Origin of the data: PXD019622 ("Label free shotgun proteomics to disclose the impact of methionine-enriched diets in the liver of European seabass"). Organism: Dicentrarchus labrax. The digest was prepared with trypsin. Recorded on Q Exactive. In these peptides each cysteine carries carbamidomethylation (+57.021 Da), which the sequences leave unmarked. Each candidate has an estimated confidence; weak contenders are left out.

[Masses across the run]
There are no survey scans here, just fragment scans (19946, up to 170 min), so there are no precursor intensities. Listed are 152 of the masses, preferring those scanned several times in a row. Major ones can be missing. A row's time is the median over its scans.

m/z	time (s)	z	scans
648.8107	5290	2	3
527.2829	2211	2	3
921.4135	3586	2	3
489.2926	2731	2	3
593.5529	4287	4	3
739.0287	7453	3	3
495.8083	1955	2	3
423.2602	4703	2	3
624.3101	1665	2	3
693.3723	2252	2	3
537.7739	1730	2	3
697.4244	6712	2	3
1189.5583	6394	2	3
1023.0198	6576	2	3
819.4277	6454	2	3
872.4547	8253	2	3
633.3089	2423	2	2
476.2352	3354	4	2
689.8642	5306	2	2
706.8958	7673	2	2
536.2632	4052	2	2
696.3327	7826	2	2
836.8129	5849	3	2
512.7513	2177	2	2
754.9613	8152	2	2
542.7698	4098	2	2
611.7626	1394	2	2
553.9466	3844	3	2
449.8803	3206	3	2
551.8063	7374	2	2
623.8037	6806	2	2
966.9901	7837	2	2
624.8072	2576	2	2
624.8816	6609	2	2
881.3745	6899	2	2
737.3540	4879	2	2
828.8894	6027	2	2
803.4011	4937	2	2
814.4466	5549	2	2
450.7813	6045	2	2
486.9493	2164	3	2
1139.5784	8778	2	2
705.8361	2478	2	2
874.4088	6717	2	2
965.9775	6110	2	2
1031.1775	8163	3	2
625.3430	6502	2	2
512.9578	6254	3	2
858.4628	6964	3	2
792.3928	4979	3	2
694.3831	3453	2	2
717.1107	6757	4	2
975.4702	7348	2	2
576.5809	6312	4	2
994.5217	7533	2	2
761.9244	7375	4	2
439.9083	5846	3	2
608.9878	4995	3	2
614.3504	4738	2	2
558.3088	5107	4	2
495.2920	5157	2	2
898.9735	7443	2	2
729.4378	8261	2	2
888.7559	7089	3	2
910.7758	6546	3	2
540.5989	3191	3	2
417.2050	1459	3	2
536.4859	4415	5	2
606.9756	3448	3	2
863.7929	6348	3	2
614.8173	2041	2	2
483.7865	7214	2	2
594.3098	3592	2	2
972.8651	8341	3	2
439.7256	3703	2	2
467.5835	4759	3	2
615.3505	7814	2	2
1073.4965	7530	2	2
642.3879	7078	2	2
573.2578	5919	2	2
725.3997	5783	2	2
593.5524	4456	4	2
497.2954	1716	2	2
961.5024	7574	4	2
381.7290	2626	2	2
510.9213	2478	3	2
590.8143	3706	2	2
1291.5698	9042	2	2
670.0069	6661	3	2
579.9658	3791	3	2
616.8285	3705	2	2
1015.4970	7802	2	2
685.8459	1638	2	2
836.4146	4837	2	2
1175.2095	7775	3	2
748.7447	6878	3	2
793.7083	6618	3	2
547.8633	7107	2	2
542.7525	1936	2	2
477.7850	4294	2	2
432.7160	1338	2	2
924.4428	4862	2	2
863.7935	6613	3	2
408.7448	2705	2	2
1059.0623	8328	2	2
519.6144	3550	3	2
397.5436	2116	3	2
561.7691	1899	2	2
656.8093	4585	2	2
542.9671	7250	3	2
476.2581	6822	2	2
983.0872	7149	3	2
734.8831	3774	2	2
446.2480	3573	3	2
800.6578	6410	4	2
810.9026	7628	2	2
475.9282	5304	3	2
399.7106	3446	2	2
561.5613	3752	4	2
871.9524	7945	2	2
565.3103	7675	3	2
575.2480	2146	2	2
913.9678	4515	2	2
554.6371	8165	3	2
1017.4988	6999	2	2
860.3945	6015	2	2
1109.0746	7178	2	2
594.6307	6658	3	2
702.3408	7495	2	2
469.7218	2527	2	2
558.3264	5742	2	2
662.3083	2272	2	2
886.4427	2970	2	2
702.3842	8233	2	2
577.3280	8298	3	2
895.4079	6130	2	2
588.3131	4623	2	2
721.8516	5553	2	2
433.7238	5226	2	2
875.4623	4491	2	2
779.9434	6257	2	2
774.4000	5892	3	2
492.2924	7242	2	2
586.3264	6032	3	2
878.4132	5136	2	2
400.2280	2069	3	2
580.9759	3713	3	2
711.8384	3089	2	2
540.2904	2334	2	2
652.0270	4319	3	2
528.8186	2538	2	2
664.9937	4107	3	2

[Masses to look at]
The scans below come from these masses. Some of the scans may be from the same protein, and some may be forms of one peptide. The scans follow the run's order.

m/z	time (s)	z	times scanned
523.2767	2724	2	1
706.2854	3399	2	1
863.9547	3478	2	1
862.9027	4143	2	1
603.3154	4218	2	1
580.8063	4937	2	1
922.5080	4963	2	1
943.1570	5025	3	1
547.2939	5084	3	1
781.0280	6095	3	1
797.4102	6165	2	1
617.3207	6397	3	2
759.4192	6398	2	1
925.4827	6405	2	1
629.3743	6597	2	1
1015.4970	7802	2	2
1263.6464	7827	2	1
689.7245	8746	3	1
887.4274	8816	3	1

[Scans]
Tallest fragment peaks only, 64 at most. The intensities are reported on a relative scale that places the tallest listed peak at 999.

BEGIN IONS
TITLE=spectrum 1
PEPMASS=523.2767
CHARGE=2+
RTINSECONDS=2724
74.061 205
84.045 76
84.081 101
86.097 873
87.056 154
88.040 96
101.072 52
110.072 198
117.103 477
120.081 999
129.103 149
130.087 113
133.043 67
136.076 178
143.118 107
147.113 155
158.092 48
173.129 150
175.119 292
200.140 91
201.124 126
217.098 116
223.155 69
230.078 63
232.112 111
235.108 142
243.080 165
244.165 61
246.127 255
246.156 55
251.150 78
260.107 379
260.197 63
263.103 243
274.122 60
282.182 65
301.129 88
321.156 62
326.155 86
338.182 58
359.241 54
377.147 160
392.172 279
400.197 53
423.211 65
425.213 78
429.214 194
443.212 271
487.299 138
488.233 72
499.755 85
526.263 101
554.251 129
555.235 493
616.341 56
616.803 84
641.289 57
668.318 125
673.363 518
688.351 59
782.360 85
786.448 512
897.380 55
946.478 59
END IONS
ID: VCLGEQLAR (prob. 0.99)
Assignments: y1 = 175.12, y2 = 246.16, y3 = 359.24, y4 = 487.30, y5 = 616.34, y6 = 673.36, y7 = 786.45, y8 = 946.48, b2 = 260.11, y1-NH3 = 158.09, a2 = 232.11, imm. E-H2O = 84.05, imm. L/I = 86.10, imm. Q = 101.07, imm. C(cam) = 133.04
Likely interfering peptide: RHEMPPHIYAITDTSYR, charge 4, m/z 522.51; its peaks: y2 = 338.18, b3 = 423.21, y3 = 425.21, y4 = 526.26, b4 = 554.25, y5 = 641.29

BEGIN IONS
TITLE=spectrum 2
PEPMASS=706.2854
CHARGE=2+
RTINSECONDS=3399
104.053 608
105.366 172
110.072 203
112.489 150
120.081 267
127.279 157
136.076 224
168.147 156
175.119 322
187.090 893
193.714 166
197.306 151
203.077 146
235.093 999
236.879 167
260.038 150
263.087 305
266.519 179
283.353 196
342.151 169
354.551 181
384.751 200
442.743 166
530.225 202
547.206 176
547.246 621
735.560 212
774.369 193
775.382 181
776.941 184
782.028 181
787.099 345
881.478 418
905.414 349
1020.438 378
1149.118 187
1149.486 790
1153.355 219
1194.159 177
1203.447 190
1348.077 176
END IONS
ID: MMEDMNLNEER (prob. 0.99)
Assignments: y1 = 175.12, y4 = 547.25, y6 = 774.37, y7 = 905.41, y8 = 1020.44, y9 = 1149.49, b2 = 263.09, y4-NH3 = 530.23, a2 = 235.09, imm. M = 104.05

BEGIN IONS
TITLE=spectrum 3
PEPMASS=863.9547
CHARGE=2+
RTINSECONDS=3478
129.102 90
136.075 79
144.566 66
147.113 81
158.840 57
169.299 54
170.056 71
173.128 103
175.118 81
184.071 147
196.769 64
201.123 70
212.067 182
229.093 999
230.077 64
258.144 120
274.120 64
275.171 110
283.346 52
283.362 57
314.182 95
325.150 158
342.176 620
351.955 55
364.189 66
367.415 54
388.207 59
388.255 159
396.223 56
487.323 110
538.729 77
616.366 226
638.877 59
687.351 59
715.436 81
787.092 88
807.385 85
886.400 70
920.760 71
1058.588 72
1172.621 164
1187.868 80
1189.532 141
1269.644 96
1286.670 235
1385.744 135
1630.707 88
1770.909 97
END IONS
ID: NNLVNNTNQVEVLQK (prob. 0.99)
Assignments: y1 = 147.11, y2 = 275.17, y3 = 388.26, y4 = 487.32, y5 = 616.37, y6 = 715.44, y9 = 1058.59, y10 = 1172.62, y11 = 1286.67, y12 = 1385.74, b2 = 229.09, b3 = 342.18, y1-H2O = 129.10, y2-NH3 = 258.14, y11-NH3 = 1269.64, b2-NH3 = 212.07, b3-NH3 = 325.15, a3 = 314.18

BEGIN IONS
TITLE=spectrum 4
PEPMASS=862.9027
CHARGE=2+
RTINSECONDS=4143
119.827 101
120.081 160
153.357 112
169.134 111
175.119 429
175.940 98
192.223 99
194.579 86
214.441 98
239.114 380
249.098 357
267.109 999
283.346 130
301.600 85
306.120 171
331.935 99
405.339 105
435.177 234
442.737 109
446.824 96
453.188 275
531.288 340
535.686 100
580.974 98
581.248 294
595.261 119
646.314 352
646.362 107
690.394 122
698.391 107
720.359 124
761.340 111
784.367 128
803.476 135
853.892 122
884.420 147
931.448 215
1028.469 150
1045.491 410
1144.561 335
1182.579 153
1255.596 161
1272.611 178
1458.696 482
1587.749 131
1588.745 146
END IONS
ID: HEWQVNGLDDIQDR (prob. 0.99)
Assignments: y1 = 175.12, y4 = 531.29, y5 = 646.31, y6 = 761.34, y8 = 931.45, y9 = 1045.49, y10 = 1144.56, y11 = 1272.61, y12 = 1458.70, y13 = 1587.75, b2 = 267.11, b3 = 453.19, b4 = 581.25, y9-NH3 = 1028.47, y11-NH3 = 1255.60, b2-H2O = 249.10, b3-H2O = 435.18, a2 = 239.11, p-H2O^2 = 853.89, y13 M+1 = 1588.75

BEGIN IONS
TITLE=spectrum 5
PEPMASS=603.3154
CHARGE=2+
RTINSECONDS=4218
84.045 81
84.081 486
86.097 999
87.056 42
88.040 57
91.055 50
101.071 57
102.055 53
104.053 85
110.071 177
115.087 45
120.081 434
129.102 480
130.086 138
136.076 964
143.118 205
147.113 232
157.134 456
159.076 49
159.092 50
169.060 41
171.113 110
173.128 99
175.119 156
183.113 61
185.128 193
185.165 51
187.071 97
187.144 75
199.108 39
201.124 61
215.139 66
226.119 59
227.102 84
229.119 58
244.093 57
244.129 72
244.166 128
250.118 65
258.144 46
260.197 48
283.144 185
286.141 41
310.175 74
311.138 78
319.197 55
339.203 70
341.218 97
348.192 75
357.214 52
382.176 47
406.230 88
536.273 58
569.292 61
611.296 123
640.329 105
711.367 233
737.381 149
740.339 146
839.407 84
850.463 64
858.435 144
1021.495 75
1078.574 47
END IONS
ID: AIYFAAYSTAK (prob. 0.99)
Assignments: y1 = 147.11, y3 = 319.20, y4 = 406.23, y5 = 569.29, y6 = 640.33, y7 = 711.37, y8 = 858.44, y9 = 1021.50, b2 = 185.13, b3 = 348.19, y1-H2O = 129.10, y1-NH3 = 130.09, y2-NH3 = 201.12, a2 = 157.13, internal YF-CO = 283.14, internal YF = 311.14, internal YFA = 382.18, imm. K-NH3 = 84.08, imm. L/I = 86.10, imm. F = 120.08, imm. Y = 136.08

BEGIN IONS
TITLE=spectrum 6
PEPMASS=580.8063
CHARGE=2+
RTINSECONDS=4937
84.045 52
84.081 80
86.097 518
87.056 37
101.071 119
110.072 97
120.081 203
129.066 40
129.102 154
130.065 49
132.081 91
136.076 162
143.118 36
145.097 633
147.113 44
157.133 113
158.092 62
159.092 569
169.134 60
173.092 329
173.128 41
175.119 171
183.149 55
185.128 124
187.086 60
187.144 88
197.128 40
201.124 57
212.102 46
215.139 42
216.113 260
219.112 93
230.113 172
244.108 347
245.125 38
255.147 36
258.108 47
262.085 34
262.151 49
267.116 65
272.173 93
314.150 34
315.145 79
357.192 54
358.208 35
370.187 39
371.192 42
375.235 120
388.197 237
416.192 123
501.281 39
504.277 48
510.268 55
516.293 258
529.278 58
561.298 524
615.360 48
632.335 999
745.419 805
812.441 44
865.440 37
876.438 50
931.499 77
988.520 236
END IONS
ID: TAGWLAGELSR (prob. 0.99)
Assignments: y1 = 175.12, y2 = 262.15, y3 = 375.24, y4 = 504.28, y5 = 561.30, y6 = 632.34, y7 = 745.42, y8 = 931.50, y9 = 988.52, b2 = 173.09, b3 = 230.11, b4 = 416.19, b5 = 529.28, y1-NH3 = 158.09, y2-NH3 = 245.13, y3-NH3 = 358.21, b3-H2O = 212.10, a2 = 145.10, a4 = 388.20, a5 = 501.28, internal AG-CO = 101.07, internal AG = 129.07, internal LA-CO = 157.13, internal LS-CO = 173.13, internal LA = 185.13, internal LS = 201.12, internal GW-CO = 216.11, internal GW = 244.11, internal AGE = 258.11, internal AGW = 315.15, internal GWL = 357.19, internal LAGE = 371.19, imm. E-H2O = 84.05, imm. L/I = 86.10, imm. W = 159.09

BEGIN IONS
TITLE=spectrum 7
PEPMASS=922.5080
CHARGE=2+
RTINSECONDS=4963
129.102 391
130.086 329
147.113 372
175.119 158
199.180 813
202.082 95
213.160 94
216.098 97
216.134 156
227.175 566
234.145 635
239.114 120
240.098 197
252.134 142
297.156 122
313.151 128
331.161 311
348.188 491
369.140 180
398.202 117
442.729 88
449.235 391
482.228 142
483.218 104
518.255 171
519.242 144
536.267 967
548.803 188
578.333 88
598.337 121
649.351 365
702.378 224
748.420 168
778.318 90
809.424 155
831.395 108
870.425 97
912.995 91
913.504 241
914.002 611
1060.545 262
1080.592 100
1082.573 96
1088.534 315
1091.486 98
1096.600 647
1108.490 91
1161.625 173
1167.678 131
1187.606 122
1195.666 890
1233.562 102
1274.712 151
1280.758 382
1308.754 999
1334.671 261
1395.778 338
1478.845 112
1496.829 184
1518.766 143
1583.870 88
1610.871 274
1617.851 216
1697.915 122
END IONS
ID: IIVDELRQEVISTNSK (prob. 0.99)
Assignments: y1 = 147.11, y2 = 234.15, y3 = 348.19, y4 = 449.24, y5 = 536.27, y6 = 649.35, y7 = 748.42, y10 = 1161.63, y11 = 1274.71, y12^2 = 702.38, y13 = 1518.77, y14 = 1617.85, y14^2 = 809.42, b2 = 227.18, b9 = 1096.60, b9^2 = 548.80, b10 = 1195.67, b10^2 = 598.34, b11 = 1308.75, b12 = 1395.78, b13 = 1496.83, b14 = 1610.87, b15 = 1697.92, y1-H2O = 129.10, y1-NH3 = 130.09, y2-H2O = 216.13, y3-NH3 = 331.16, y5-H2O = 518.26, y5-NH3 = 519.24, a2 = 199.18, a10 = 1167.68, a11 = 1280.76, p-H2O^2 = 913.50, p-NH3^2 = 914.00, internal NS = 202.08, internal IV = 213.16, internal TN = 216.10

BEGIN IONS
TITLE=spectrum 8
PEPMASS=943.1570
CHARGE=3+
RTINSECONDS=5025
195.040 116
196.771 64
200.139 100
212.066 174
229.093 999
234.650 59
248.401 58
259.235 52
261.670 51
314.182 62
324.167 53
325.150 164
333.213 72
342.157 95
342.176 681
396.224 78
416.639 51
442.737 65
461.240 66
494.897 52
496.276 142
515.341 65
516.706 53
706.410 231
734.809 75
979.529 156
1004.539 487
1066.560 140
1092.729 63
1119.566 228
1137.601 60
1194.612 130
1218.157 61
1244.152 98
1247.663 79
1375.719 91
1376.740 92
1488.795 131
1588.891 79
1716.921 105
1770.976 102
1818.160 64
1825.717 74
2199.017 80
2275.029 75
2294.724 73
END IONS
Against scan 3, this peptide measures about 1100.55 Da heavier. The peaks in common include that scan's b2 and b3. Moved by the same mass: that scan's y1 to 1247.66 (y11 here), y2 to 1375.72 (y12 here), y3 to 1488.80 (y13 here), y5 to 1716.92 (y15 here).
ID: NNLVNNTNQVEVLQKDPNSPLYSVK (prob. 0.90)
Assignments: y3 = 333.21, y4 = 496.28, y6 = 706.41, y9 = 1004.54, y10 = 1119.57, y11 = 1247.66, y12 = 1375.72, y13 = 1488.80, y15 = 1716.92, b2 = 229.09, b3 = 342.18, b2-NH3 = 212.07, b3-H2O = 324.17, b3-NH3 = 325.15, a3 = 314.18, internal SPLY = 461.24

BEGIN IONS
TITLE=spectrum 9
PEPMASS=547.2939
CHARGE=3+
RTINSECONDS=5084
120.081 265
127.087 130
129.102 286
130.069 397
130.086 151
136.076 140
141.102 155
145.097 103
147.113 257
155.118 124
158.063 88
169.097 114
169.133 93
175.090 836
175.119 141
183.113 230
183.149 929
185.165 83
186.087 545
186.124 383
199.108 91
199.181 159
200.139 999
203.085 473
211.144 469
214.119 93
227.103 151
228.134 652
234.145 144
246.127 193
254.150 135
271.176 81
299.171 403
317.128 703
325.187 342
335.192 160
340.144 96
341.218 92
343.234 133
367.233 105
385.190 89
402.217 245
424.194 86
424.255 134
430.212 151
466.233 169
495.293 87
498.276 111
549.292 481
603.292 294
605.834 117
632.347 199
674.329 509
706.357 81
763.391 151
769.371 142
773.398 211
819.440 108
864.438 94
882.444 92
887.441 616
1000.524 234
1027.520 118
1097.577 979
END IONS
ID: MANIIPLNVAHMTSK (prob. 0.99)
Assignments: y1 = 147.11, y2 = 234.15, y3 = 335.19, y4 = 466.23, y5 = 603.29, y6 = 674.33, y7 = 773.40, y8 = 887.44, y9 = 1000.52, y10 = 1097.58, y10^2 = 549.29, y11^2 = 605.83, b2 = 203.09, b3 = 317.13, b4 = 430.21, y1-H2O = 129.10, y1-NH3 = 130.09, a2 = 175.09, a4 = 402.22, internal ANI = 299.17, internal PLN = 325.19, internal AHM = 340.14, internal NII = 341.22, internal PLNV = 424.26, internal PLNVA = 495.29, internal PLNVAH = 632.35

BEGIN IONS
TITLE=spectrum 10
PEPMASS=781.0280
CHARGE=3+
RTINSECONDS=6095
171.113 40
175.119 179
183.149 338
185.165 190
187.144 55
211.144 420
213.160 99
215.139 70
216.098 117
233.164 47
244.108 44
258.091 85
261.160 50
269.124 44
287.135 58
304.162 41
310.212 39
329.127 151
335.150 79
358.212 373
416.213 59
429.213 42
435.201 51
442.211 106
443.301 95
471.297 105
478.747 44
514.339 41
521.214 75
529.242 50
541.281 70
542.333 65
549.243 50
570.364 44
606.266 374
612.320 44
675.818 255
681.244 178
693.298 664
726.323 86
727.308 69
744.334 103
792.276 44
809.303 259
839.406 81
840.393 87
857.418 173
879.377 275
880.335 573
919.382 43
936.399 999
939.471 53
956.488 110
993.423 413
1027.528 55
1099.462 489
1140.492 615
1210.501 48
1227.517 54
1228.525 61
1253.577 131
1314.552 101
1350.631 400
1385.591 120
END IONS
ID: LTNSPCALVASQYGWSGNMER (prob. 0.99)
Assignments: y1 = 175.12, y2 = 304.16, y3 = 435.20, y4 = 549.24, y5 = 606.27, y6 = 693.30, y7 = 879.38, y8 = 936.40, y9 = 1099.46, y10 = 1227.52, y11 = 1314.55, y12 = 1385.59, b2 = 215.14, b4 = 416.21, b7 = 744.33, b8 = 857.42, b9 = 956.49, b10 = 1027.53, y2-NH3 = 287.14, y10-NH3 = 1210.50, b7-H2O = 726.32, b7-NH3 = 727.31, b8-H2O = 839.41, b8-NH3 = 840.39, a2 = 187.14, internal VA = 171.11, internal LV-CO = 185.17, internal LV = 213.16, internal TN = 216.10, internal GW = 244.11, internal PC = 258.09, internal PCA = 329.13, internal PCAL = 442.21, internal PCALV = 541.28, internal PCALVA = 612.32, y10 M+1 = 1228.53

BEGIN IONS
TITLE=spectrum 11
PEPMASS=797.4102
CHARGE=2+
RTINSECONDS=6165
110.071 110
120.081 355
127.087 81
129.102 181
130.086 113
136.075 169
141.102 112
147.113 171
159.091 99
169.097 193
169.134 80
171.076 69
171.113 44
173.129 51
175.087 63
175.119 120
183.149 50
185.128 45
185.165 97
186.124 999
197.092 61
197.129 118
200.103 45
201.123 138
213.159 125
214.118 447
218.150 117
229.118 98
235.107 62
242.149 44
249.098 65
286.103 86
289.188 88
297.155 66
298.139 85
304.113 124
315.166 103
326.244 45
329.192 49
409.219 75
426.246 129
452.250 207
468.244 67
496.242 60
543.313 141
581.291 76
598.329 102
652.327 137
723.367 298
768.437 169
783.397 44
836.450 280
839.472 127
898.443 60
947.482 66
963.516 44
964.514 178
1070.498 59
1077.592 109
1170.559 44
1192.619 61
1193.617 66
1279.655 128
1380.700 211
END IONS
ID: NVTSDLQLAAEYAAK (prob. 0.99)
Assignments: y1 = 147.11, y2 = 218.15, y3 = 289.19, y4 = 452.25, y5 = 581.29, y6 = 652.33, y7 = 723.37, y8 = 836.45, y9 = 964.51, y10 = 1077.59, y11 = 1192.62, y12 = 1279.66, y13 = 1380.70, b2 = 214.12, b3 = 315.17, y1-H2O = 129.10, y1-NH3 = 130.09, y2-NH3 = 201.12, y9-NH3 = 947.48, b2-NH3 = 197.09, b3-H2O = 297.16, b3-NH3 = 298.14, a2 = 186.12, internal LA = 185.13, internal DL = 229.12, internal YA = 235.11, internal LQ = 242.15, internal TSD-H2O = 286.10, internal TSD = 304.11, imm. Y = 136.08, y11 M+1 = 1193.62

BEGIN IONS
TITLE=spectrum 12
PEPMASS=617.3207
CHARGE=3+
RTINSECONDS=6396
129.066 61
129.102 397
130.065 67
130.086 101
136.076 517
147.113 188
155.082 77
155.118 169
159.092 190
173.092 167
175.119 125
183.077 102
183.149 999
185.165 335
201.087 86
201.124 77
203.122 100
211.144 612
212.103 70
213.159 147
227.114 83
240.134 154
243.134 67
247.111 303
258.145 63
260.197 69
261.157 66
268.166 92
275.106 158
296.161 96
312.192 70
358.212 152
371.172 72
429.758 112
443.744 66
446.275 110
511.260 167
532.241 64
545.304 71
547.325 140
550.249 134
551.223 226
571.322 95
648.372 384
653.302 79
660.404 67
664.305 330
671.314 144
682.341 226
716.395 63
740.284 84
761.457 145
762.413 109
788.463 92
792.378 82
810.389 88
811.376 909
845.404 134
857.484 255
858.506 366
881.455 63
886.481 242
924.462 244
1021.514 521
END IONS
ID: EALEKEYEPLTTWLK (prob. 0.90)
Assignments: y1 = 147.11, y2 = 260.20, y3 = 446.28, y4 = 547.33, y5 = 648.37, y6 = 761.46, y7 = 858.51, y7^2 = 429.76, b2 = 201.09, y1-H2O = 129.10, y1-NH3 = 130.09, b2-H2O = 183.08, b3-H2O = 296.16, b6-H2O = 682.34, b7-H2O = 845.40, a2 = 173.09, internal PLT = 312.19, internal EKEY = 550.25, imm. Y = 136.08, imm. W = 159.09

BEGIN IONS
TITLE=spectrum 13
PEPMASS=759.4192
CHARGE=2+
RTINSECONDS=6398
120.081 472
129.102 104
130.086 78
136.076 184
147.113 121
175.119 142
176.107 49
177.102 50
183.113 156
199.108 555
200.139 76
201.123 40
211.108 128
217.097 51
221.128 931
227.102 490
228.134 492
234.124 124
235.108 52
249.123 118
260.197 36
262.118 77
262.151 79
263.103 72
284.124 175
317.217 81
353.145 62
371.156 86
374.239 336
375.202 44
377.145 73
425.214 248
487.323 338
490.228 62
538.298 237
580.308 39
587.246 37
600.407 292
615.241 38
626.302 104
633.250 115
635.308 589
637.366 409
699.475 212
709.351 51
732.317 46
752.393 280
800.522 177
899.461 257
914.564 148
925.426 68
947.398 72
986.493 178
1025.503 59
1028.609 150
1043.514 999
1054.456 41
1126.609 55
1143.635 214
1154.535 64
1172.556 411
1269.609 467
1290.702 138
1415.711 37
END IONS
ID: INFDNNTVILGGLK (prob. 0.99)
Assignments: y1 = 147.11, y2 = 260.20, y3 = 317.22, y4 = 374.24, y5 = 487.32, y6 = 600.41, y7 = 699.48, y8 = 800.52, y9 = 914.56, y10 = 1028.61, y11 = 1143.64, y12 = 1290.70, b2 = 228.13, b3 = 375.20, b4 = 490.23, y1-H2O = 129.10, y1-NH3 = 130.09, b2-NH3 = 211.11, b5-NH3 = 587.25, a2 = 200.14, internal NFD = 377.15, imm. F = 120.08

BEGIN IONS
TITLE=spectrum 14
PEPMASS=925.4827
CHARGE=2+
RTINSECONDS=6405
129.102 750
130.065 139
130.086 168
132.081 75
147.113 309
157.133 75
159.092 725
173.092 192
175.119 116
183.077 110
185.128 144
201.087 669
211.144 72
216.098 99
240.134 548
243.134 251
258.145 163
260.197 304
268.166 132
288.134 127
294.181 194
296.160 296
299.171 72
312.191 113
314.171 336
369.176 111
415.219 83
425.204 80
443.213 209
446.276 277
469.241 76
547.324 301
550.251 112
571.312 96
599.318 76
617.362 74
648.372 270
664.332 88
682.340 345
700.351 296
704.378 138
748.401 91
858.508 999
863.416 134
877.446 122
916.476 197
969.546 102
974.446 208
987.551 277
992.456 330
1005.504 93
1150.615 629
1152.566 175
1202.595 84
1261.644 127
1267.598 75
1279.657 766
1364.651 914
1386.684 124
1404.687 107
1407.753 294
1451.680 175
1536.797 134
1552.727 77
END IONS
Same neutral mass as scan 12, in a different charge state and at about the same time. Recurring here: scan 12's b2, y1, y2, y3, y4, y5 and y7.
ID: EALEKEYEPLTTWLK (prob. 0.99)
Assignments: y1 = 147.11, y2 = 260.20, y3 = 446.28, y4 = 547.32, y5 = 648.37, y7 = 858.51, y8 = 987.55, y9 = 1150.62, y10 = 1279.66, y11 = 1407.75, y11^2 = 704.38, y12 = 1536.80, b2 = 201.09, b3 = 314.17, b4 = 443.21, b5 = 571.31, b6 = 700.35, b7 = 863.42, b8 = 992.46, b10 = 1202.60, b12 = 1404.69, y1-H2O = 129.10, y1-NH3 = 130.09, y8-H2O = 969.55, y10-H2O = 1261.64, b2-H2O = 183.08, b3-H2O = 296.16, b4-H2O = 425.20, b6-H2O = 682.34, b8-H2O = 974.45, b12-H2O = 1386.68, a2 = 173.09, a4 = 415.22, p-H2O^2 = 916.48, internal AL-CO = 157.13, internal AL = 185.13, internal PL = 211.14, internal EK-H2O = 240.13, internal LE = 243.13, internal EK = 258.15, internal TW = 288.13, internal PLT-H2O = 294.18, internal PLT = 312.19, internal EKEY = 550.25, internal PLTTW = 599.32, imm. W = 159.09

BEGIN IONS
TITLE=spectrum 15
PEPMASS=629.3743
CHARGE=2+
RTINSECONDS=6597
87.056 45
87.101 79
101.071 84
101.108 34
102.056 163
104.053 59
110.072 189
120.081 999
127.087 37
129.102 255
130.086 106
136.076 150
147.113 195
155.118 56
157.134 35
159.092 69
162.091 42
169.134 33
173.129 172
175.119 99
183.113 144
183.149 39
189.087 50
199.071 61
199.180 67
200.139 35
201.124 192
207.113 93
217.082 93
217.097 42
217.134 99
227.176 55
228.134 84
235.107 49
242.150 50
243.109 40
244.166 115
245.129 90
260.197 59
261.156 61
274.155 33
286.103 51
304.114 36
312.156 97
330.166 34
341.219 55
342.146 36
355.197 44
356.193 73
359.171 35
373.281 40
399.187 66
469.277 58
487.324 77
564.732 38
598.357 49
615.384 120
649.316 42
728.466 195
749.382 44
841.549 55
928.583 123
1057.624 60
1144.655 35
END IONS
ID: LSESLIQNLIK (prob. 0.99)
Assignments: y1 = 147.11, y2 = 260.20, y3 = 373.28, y4 = 487.32, y5 = 615.38, y6 = 728.47, y7 = 841.55, y8 = 928.58, y9 = 1057.62, y10 = 1144.66, b2 = 201.12, b3 = 330.17, y1-H2O = 129.10, y1-NH3 = 130.09, y5-NH3 = 598.36, b2-H2O = 183.11, b3-H2O = 312.16, b4-H2O = 399.19, a2 = 173.13, internal SES-H2O = 286.10, internal SES = 304.11, internal NLI = 341.22, internal IQN = 356.19, internal LIQN = 469.28, imm. N = 87.06, imm. Q = 101.07, imm. K = 101.11, imm. E = 102.06

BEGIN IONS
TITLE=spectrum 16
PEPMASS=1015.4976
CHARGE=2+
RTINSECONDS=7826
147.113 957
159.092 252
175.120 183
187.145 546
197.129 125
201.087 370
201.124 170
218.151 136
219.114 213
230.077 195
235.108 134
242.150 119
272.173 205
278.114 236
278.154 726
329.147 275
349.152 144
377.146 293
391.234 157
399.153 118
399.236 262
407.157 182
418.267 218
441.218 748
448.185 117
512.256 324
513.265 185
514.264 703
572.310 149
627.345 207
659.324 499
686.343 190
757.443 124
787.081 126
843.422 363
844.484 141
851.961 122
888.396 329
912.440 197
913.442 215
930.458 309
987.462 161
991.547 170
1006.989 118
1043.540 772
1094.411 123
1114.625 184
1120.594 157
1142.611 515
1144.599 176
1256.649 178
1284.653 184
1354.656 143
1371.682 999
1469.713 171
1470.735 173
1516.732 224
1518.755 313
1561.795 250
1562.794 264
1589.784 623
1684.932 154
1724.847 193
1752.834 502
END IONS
ID: RLEDLSESIVNDFAYMK (prob. 0.99)
Assignments: y1 = 147.11, y2 = 278.15, y3 = 441.22, y4 = 512.26, y5 = 659.32, y7 = 888.40, y8 = 987.46, y13 = 1516.73, b3 = 399.24, b4 = 514.26, b5 = 627.35, b7 = 843.42, b8 = 930.46, b9 = 1043.54, b10 = 1142.61, b11 = 1256.65, b12 = 1371.68, b12^2 = 686.34, b13 = 1518.76, b14 = 1589.78, b15 = 1752.83, b8-H2O = 912.44, b9-H2O^2 = 513.27, b12-NH3 = 1354.66, a14 = 1561.80, a15 = 1724.85, p-NH3^2 = 1006.99, internal LS = 201.12, internal FA = 219.11, internal ND = 230.08, internal AY = 235.11, internal VND = 329.15, internal NDF = 377.15, internal NDFA = 448.19, b8-H2O M+1 = 913.44, a14 M+1 = 1562.79

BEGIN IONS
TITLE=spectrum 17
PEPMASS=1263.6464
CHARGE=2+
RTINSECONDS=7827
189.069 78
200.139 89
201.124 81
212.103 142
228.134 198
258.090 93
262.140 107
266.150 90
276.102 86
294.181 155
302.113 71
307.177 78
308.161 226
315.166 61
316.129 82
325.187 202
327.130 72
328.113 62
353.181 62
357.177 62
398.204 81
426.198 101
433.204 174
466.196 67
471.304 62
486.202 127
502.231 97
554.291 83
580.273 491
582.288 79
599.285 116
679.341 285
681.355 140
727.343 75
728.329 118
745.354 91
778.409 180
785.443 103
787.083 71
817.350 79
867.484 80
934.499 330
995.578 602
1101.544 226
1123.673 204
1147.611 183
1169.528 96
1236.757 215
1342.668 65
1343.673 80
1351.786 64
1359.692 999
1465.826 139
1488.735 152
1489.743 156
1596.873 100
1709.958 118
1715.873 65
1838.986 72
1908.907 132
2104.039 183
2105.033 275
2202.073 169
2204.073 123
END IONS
ID: TVWDWELMNDIKPIWQRPAK (prob. 0.99)
Assignments: y4 = 471.30, y6 = 785.44, y8 = 995.58, y9 = 1123.67, y10 = 1236.76, y11 = 1351.79, y12 = 1465.83, y13 = 1596.87, y14 = 1709.96, y15 = 1838.99, b2 = 201.12, b4 = 502.23, b6 = 817.35, y2-H2O = 200.14

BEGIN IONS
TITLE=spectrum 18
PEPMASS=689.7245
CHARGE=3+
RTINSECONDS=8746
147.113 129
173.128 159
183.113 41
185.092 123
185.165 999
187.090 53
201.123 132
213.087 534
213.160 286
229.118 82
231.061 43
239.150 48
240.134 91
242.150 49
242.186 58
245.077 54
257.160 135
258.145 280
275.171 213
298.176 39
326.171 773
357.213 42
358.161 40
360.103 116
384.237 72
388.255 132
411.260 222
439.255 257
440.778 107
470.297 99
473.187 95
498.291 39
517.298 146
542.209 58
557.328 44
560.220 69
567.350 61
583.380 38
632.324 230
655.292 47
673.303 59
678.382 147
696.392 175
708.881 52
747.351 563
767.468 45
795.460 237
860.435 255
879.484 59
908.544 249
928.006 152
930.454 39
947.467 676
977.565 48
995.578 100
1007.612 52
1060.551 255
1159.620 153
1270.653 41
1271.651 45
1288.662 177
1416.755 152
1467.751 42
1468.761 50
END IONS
ID: VLPDLIKEVLSLDDEIQK (prob. 0.99)
Assignments: y1 = 147.11, y2 = 275.17, y3 = 388.26, y4 = 517.30, y5 = 632.32, y6 = 747.35, y7 = 860.44, y8 = 947.47, y9 = 1060.55, y10 = 1159.62, y11 = 1288.66, y12 = 1416.76, y12^2 = 708.88, y15^2 = 879.48, y16^2 = 928.01, b2 = 213.16, b8 = 908.54, b9 = 1007.61, y2-H2O = 257.16, y2-NH3 = 258.15, y11-H2O = 1270.65, a2 = 185.17, internal LS-CO = 173.13, internal LS-H2O = 183.11, internal PD-CO = 185.09, internal LS = 201.12, internal PD = 213.09, internal DL = 229.12, internal DD = 231.06, internal IQ = 242.15, internal IK = 242.19, internal DE = 245.08, internal LPD = 326.17, internal KEV = 357.21, internal DEI = 358.16, internal DDE = 360.10, internal LPDL = 439.26, internal DLIK = 470.30, internal LDDE = 473.19, internal PDLIK = 567.35, internal PDLIKE = 696.39, y11-H2O M+1 = 1271.65

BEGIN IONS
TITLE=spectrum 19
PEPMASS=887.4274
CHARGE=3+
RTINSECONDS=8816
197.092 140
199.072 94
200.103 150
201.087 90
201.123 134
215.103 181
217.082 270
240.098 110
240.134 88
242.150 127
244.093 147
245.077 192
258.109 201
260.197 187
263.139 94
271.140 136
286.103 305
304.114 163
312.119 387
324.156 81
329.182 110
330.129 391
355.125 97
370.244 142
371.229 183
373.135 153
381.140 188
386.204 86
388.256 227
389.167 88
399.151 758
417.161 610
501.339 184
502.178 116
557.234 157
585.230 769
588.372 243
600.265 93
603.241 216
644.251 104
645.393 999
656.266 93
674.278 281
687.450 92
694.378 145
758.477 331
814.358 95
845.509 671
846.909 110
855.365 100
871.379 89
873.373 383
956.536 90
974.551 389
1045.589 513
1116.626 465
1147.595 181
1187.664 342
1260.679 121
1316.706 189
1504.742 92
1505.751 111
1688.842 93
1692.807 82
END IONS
ID: [+42.0106]-ATDSWAQAVDEQEAAAESIGSLQIK (prob. 0.99)
Assignments: y2 = 260.20, y3 = 388.26, y4 = 501.34, y5 = 588.37, y6 = 645.39, y7 = 758.48, y8 = 845.51, y9 = 974.55, y10 = 1045.59, y11 = 1116.63, y12 = 1187.66, y13 = 1316.71, y16 = 1688.84, b2 = 215.10, b3 = 330.13, b4 = 417.16, b5 = 603.24, b6 = 674.28, b8 = 873.37, y3-H2O = 370.24, y3-NH3 = 371.23, y9-H2O = 956.54, b2-H2O = 197.09, b3-H2O = 312.12, b4-H2O = 399.15, b5-H2O = 585.23, b6-H2O = 656.27, b8-H2O = 855.37, a4 = 389.17, internal TD-H2O = 199.07, internal AQ = 200.10, internal EA = 201.09, internal TD = 217.08, internal EQ-H2O = 240.10, internal LQ = 242.15, internal DE = 245.08, internal EQ = 258.11, internal AQA = 271.14, internal TDS-H2O = 286.10, internal TDS = 304.11, internal DEQ-H2O = 355.13, internal DEQ = 373.14, internal GSLQ = 386.20, internal DEQE = 502.18
Likely interfering peptide: SLQDIIAILGMDELSEEDKLTVAR, charge 3, m/z 887.14; its peaks: b2 = 201.12, b3 = 329.18, y6 = 687.45, y10 = 1147.60, y11 = 1260.68, y13 = 1504.74, y15 = 1692.81

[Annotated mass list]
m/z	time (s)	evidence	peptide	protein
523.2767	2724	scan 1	VCLGEQLAR	Cytochrome P450 2J6 (A0A8C4HDW7)
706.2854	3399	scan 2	MMEDMNLNEER	Diaphanous-related formin 2 (A0A8C4FEW6)
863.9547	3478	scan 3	NNLVNNTNQVEVLQK	DDX19B
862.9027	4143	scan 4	HEWQVNGLDDIQDR	cfl2
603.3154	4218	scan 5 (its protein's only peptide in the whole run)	AIYFAAYSTAK	Solute carrier family 25 member 36-A (A0A8P4PWT6) (rests on one peptide)
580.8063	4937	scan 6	TAGWLAGELSR	DDX19B
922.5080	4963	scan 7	IIVDELRQEVISTNSK	rack1
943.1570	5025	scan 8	NNLVNNTNQVEVLQKDPNSPLYSVK	DDX19B
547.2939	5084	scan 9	MANIIPLNVAHMTSK	Cytochrome P450 2J6 (A0A8C4HDW7)
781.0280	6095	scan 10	LTNSPCALVASQYGWSGNMER	Endoplasmin (A0A8C4HS86)
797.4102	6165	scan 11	NVTSDLQLAAEYAAK	foxk1
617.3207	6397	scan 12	EALEKEYEPLTTWLK	Endoplasmin (A0A8C4HS86)
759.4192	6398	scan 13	INFDNNTVILGGLK	glutamine--fructose-6-phosphate transaminase (isomerizing) (A0A8P4K3S6)
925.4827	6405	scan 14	EALEKEYEPLTTWLK	Endoplasmin (A0A8C4HS86)
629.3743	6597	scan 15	LSESLIQNLIK	Diaphanous-related formin 2 (A0A8C4FEW6)
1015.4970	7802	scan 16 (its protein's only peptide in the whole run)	RLEDLSESIVNDFAYMK	tmed10 (rests on one peptide)
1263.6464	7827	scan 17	TVWDWELMNDIKPIWQRPAK	Endoplasmin (A0A8C4HS86)
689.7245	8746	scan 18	VLPDLIKEVLSLDDEIQK	glutamine--fructose-6-phosphate transaminase (isomerizing) (A0A8P4K3S6)
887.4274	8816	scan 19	[+42.0106]-ATDSWAQAVDEQEAAAESIGSLQIK	DDX19B

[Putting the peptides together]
- Scans 1 and 9: 2 peptides of Cytochrome P450 2J6 (A0A8C4HDW7). These scans cover residues 371-385 and 447-455 of its 501 residues.
- Scans 2 and 15: 2 peptides of Diaphanous-related formin 2 (A0A8C4FEW6). These scans cover residues 64-74 and 716-726 of its 1085 residues.
- Scans 3, 6, 8 and 19: 4 peptides of RNA helicase (DDX19B, E6ZFF1). These scans cover residues 2-26, 77-101 and 354-364 of its 488 residues.
- Scans 10, 12, 14 and 17: 3 peptides of Endoplasmin (A0A8C4HS86). These scans cover residues 332-351, 612-626 and 643-663 of its 801 residues.
- Scans 13 and 18: 2 peptides of glutamine--fructose-6-phosphate transaminase (isomerizing) (A0A8P4K3S6). These scans cover residues 368-381 and 536-553 of its 705 residues.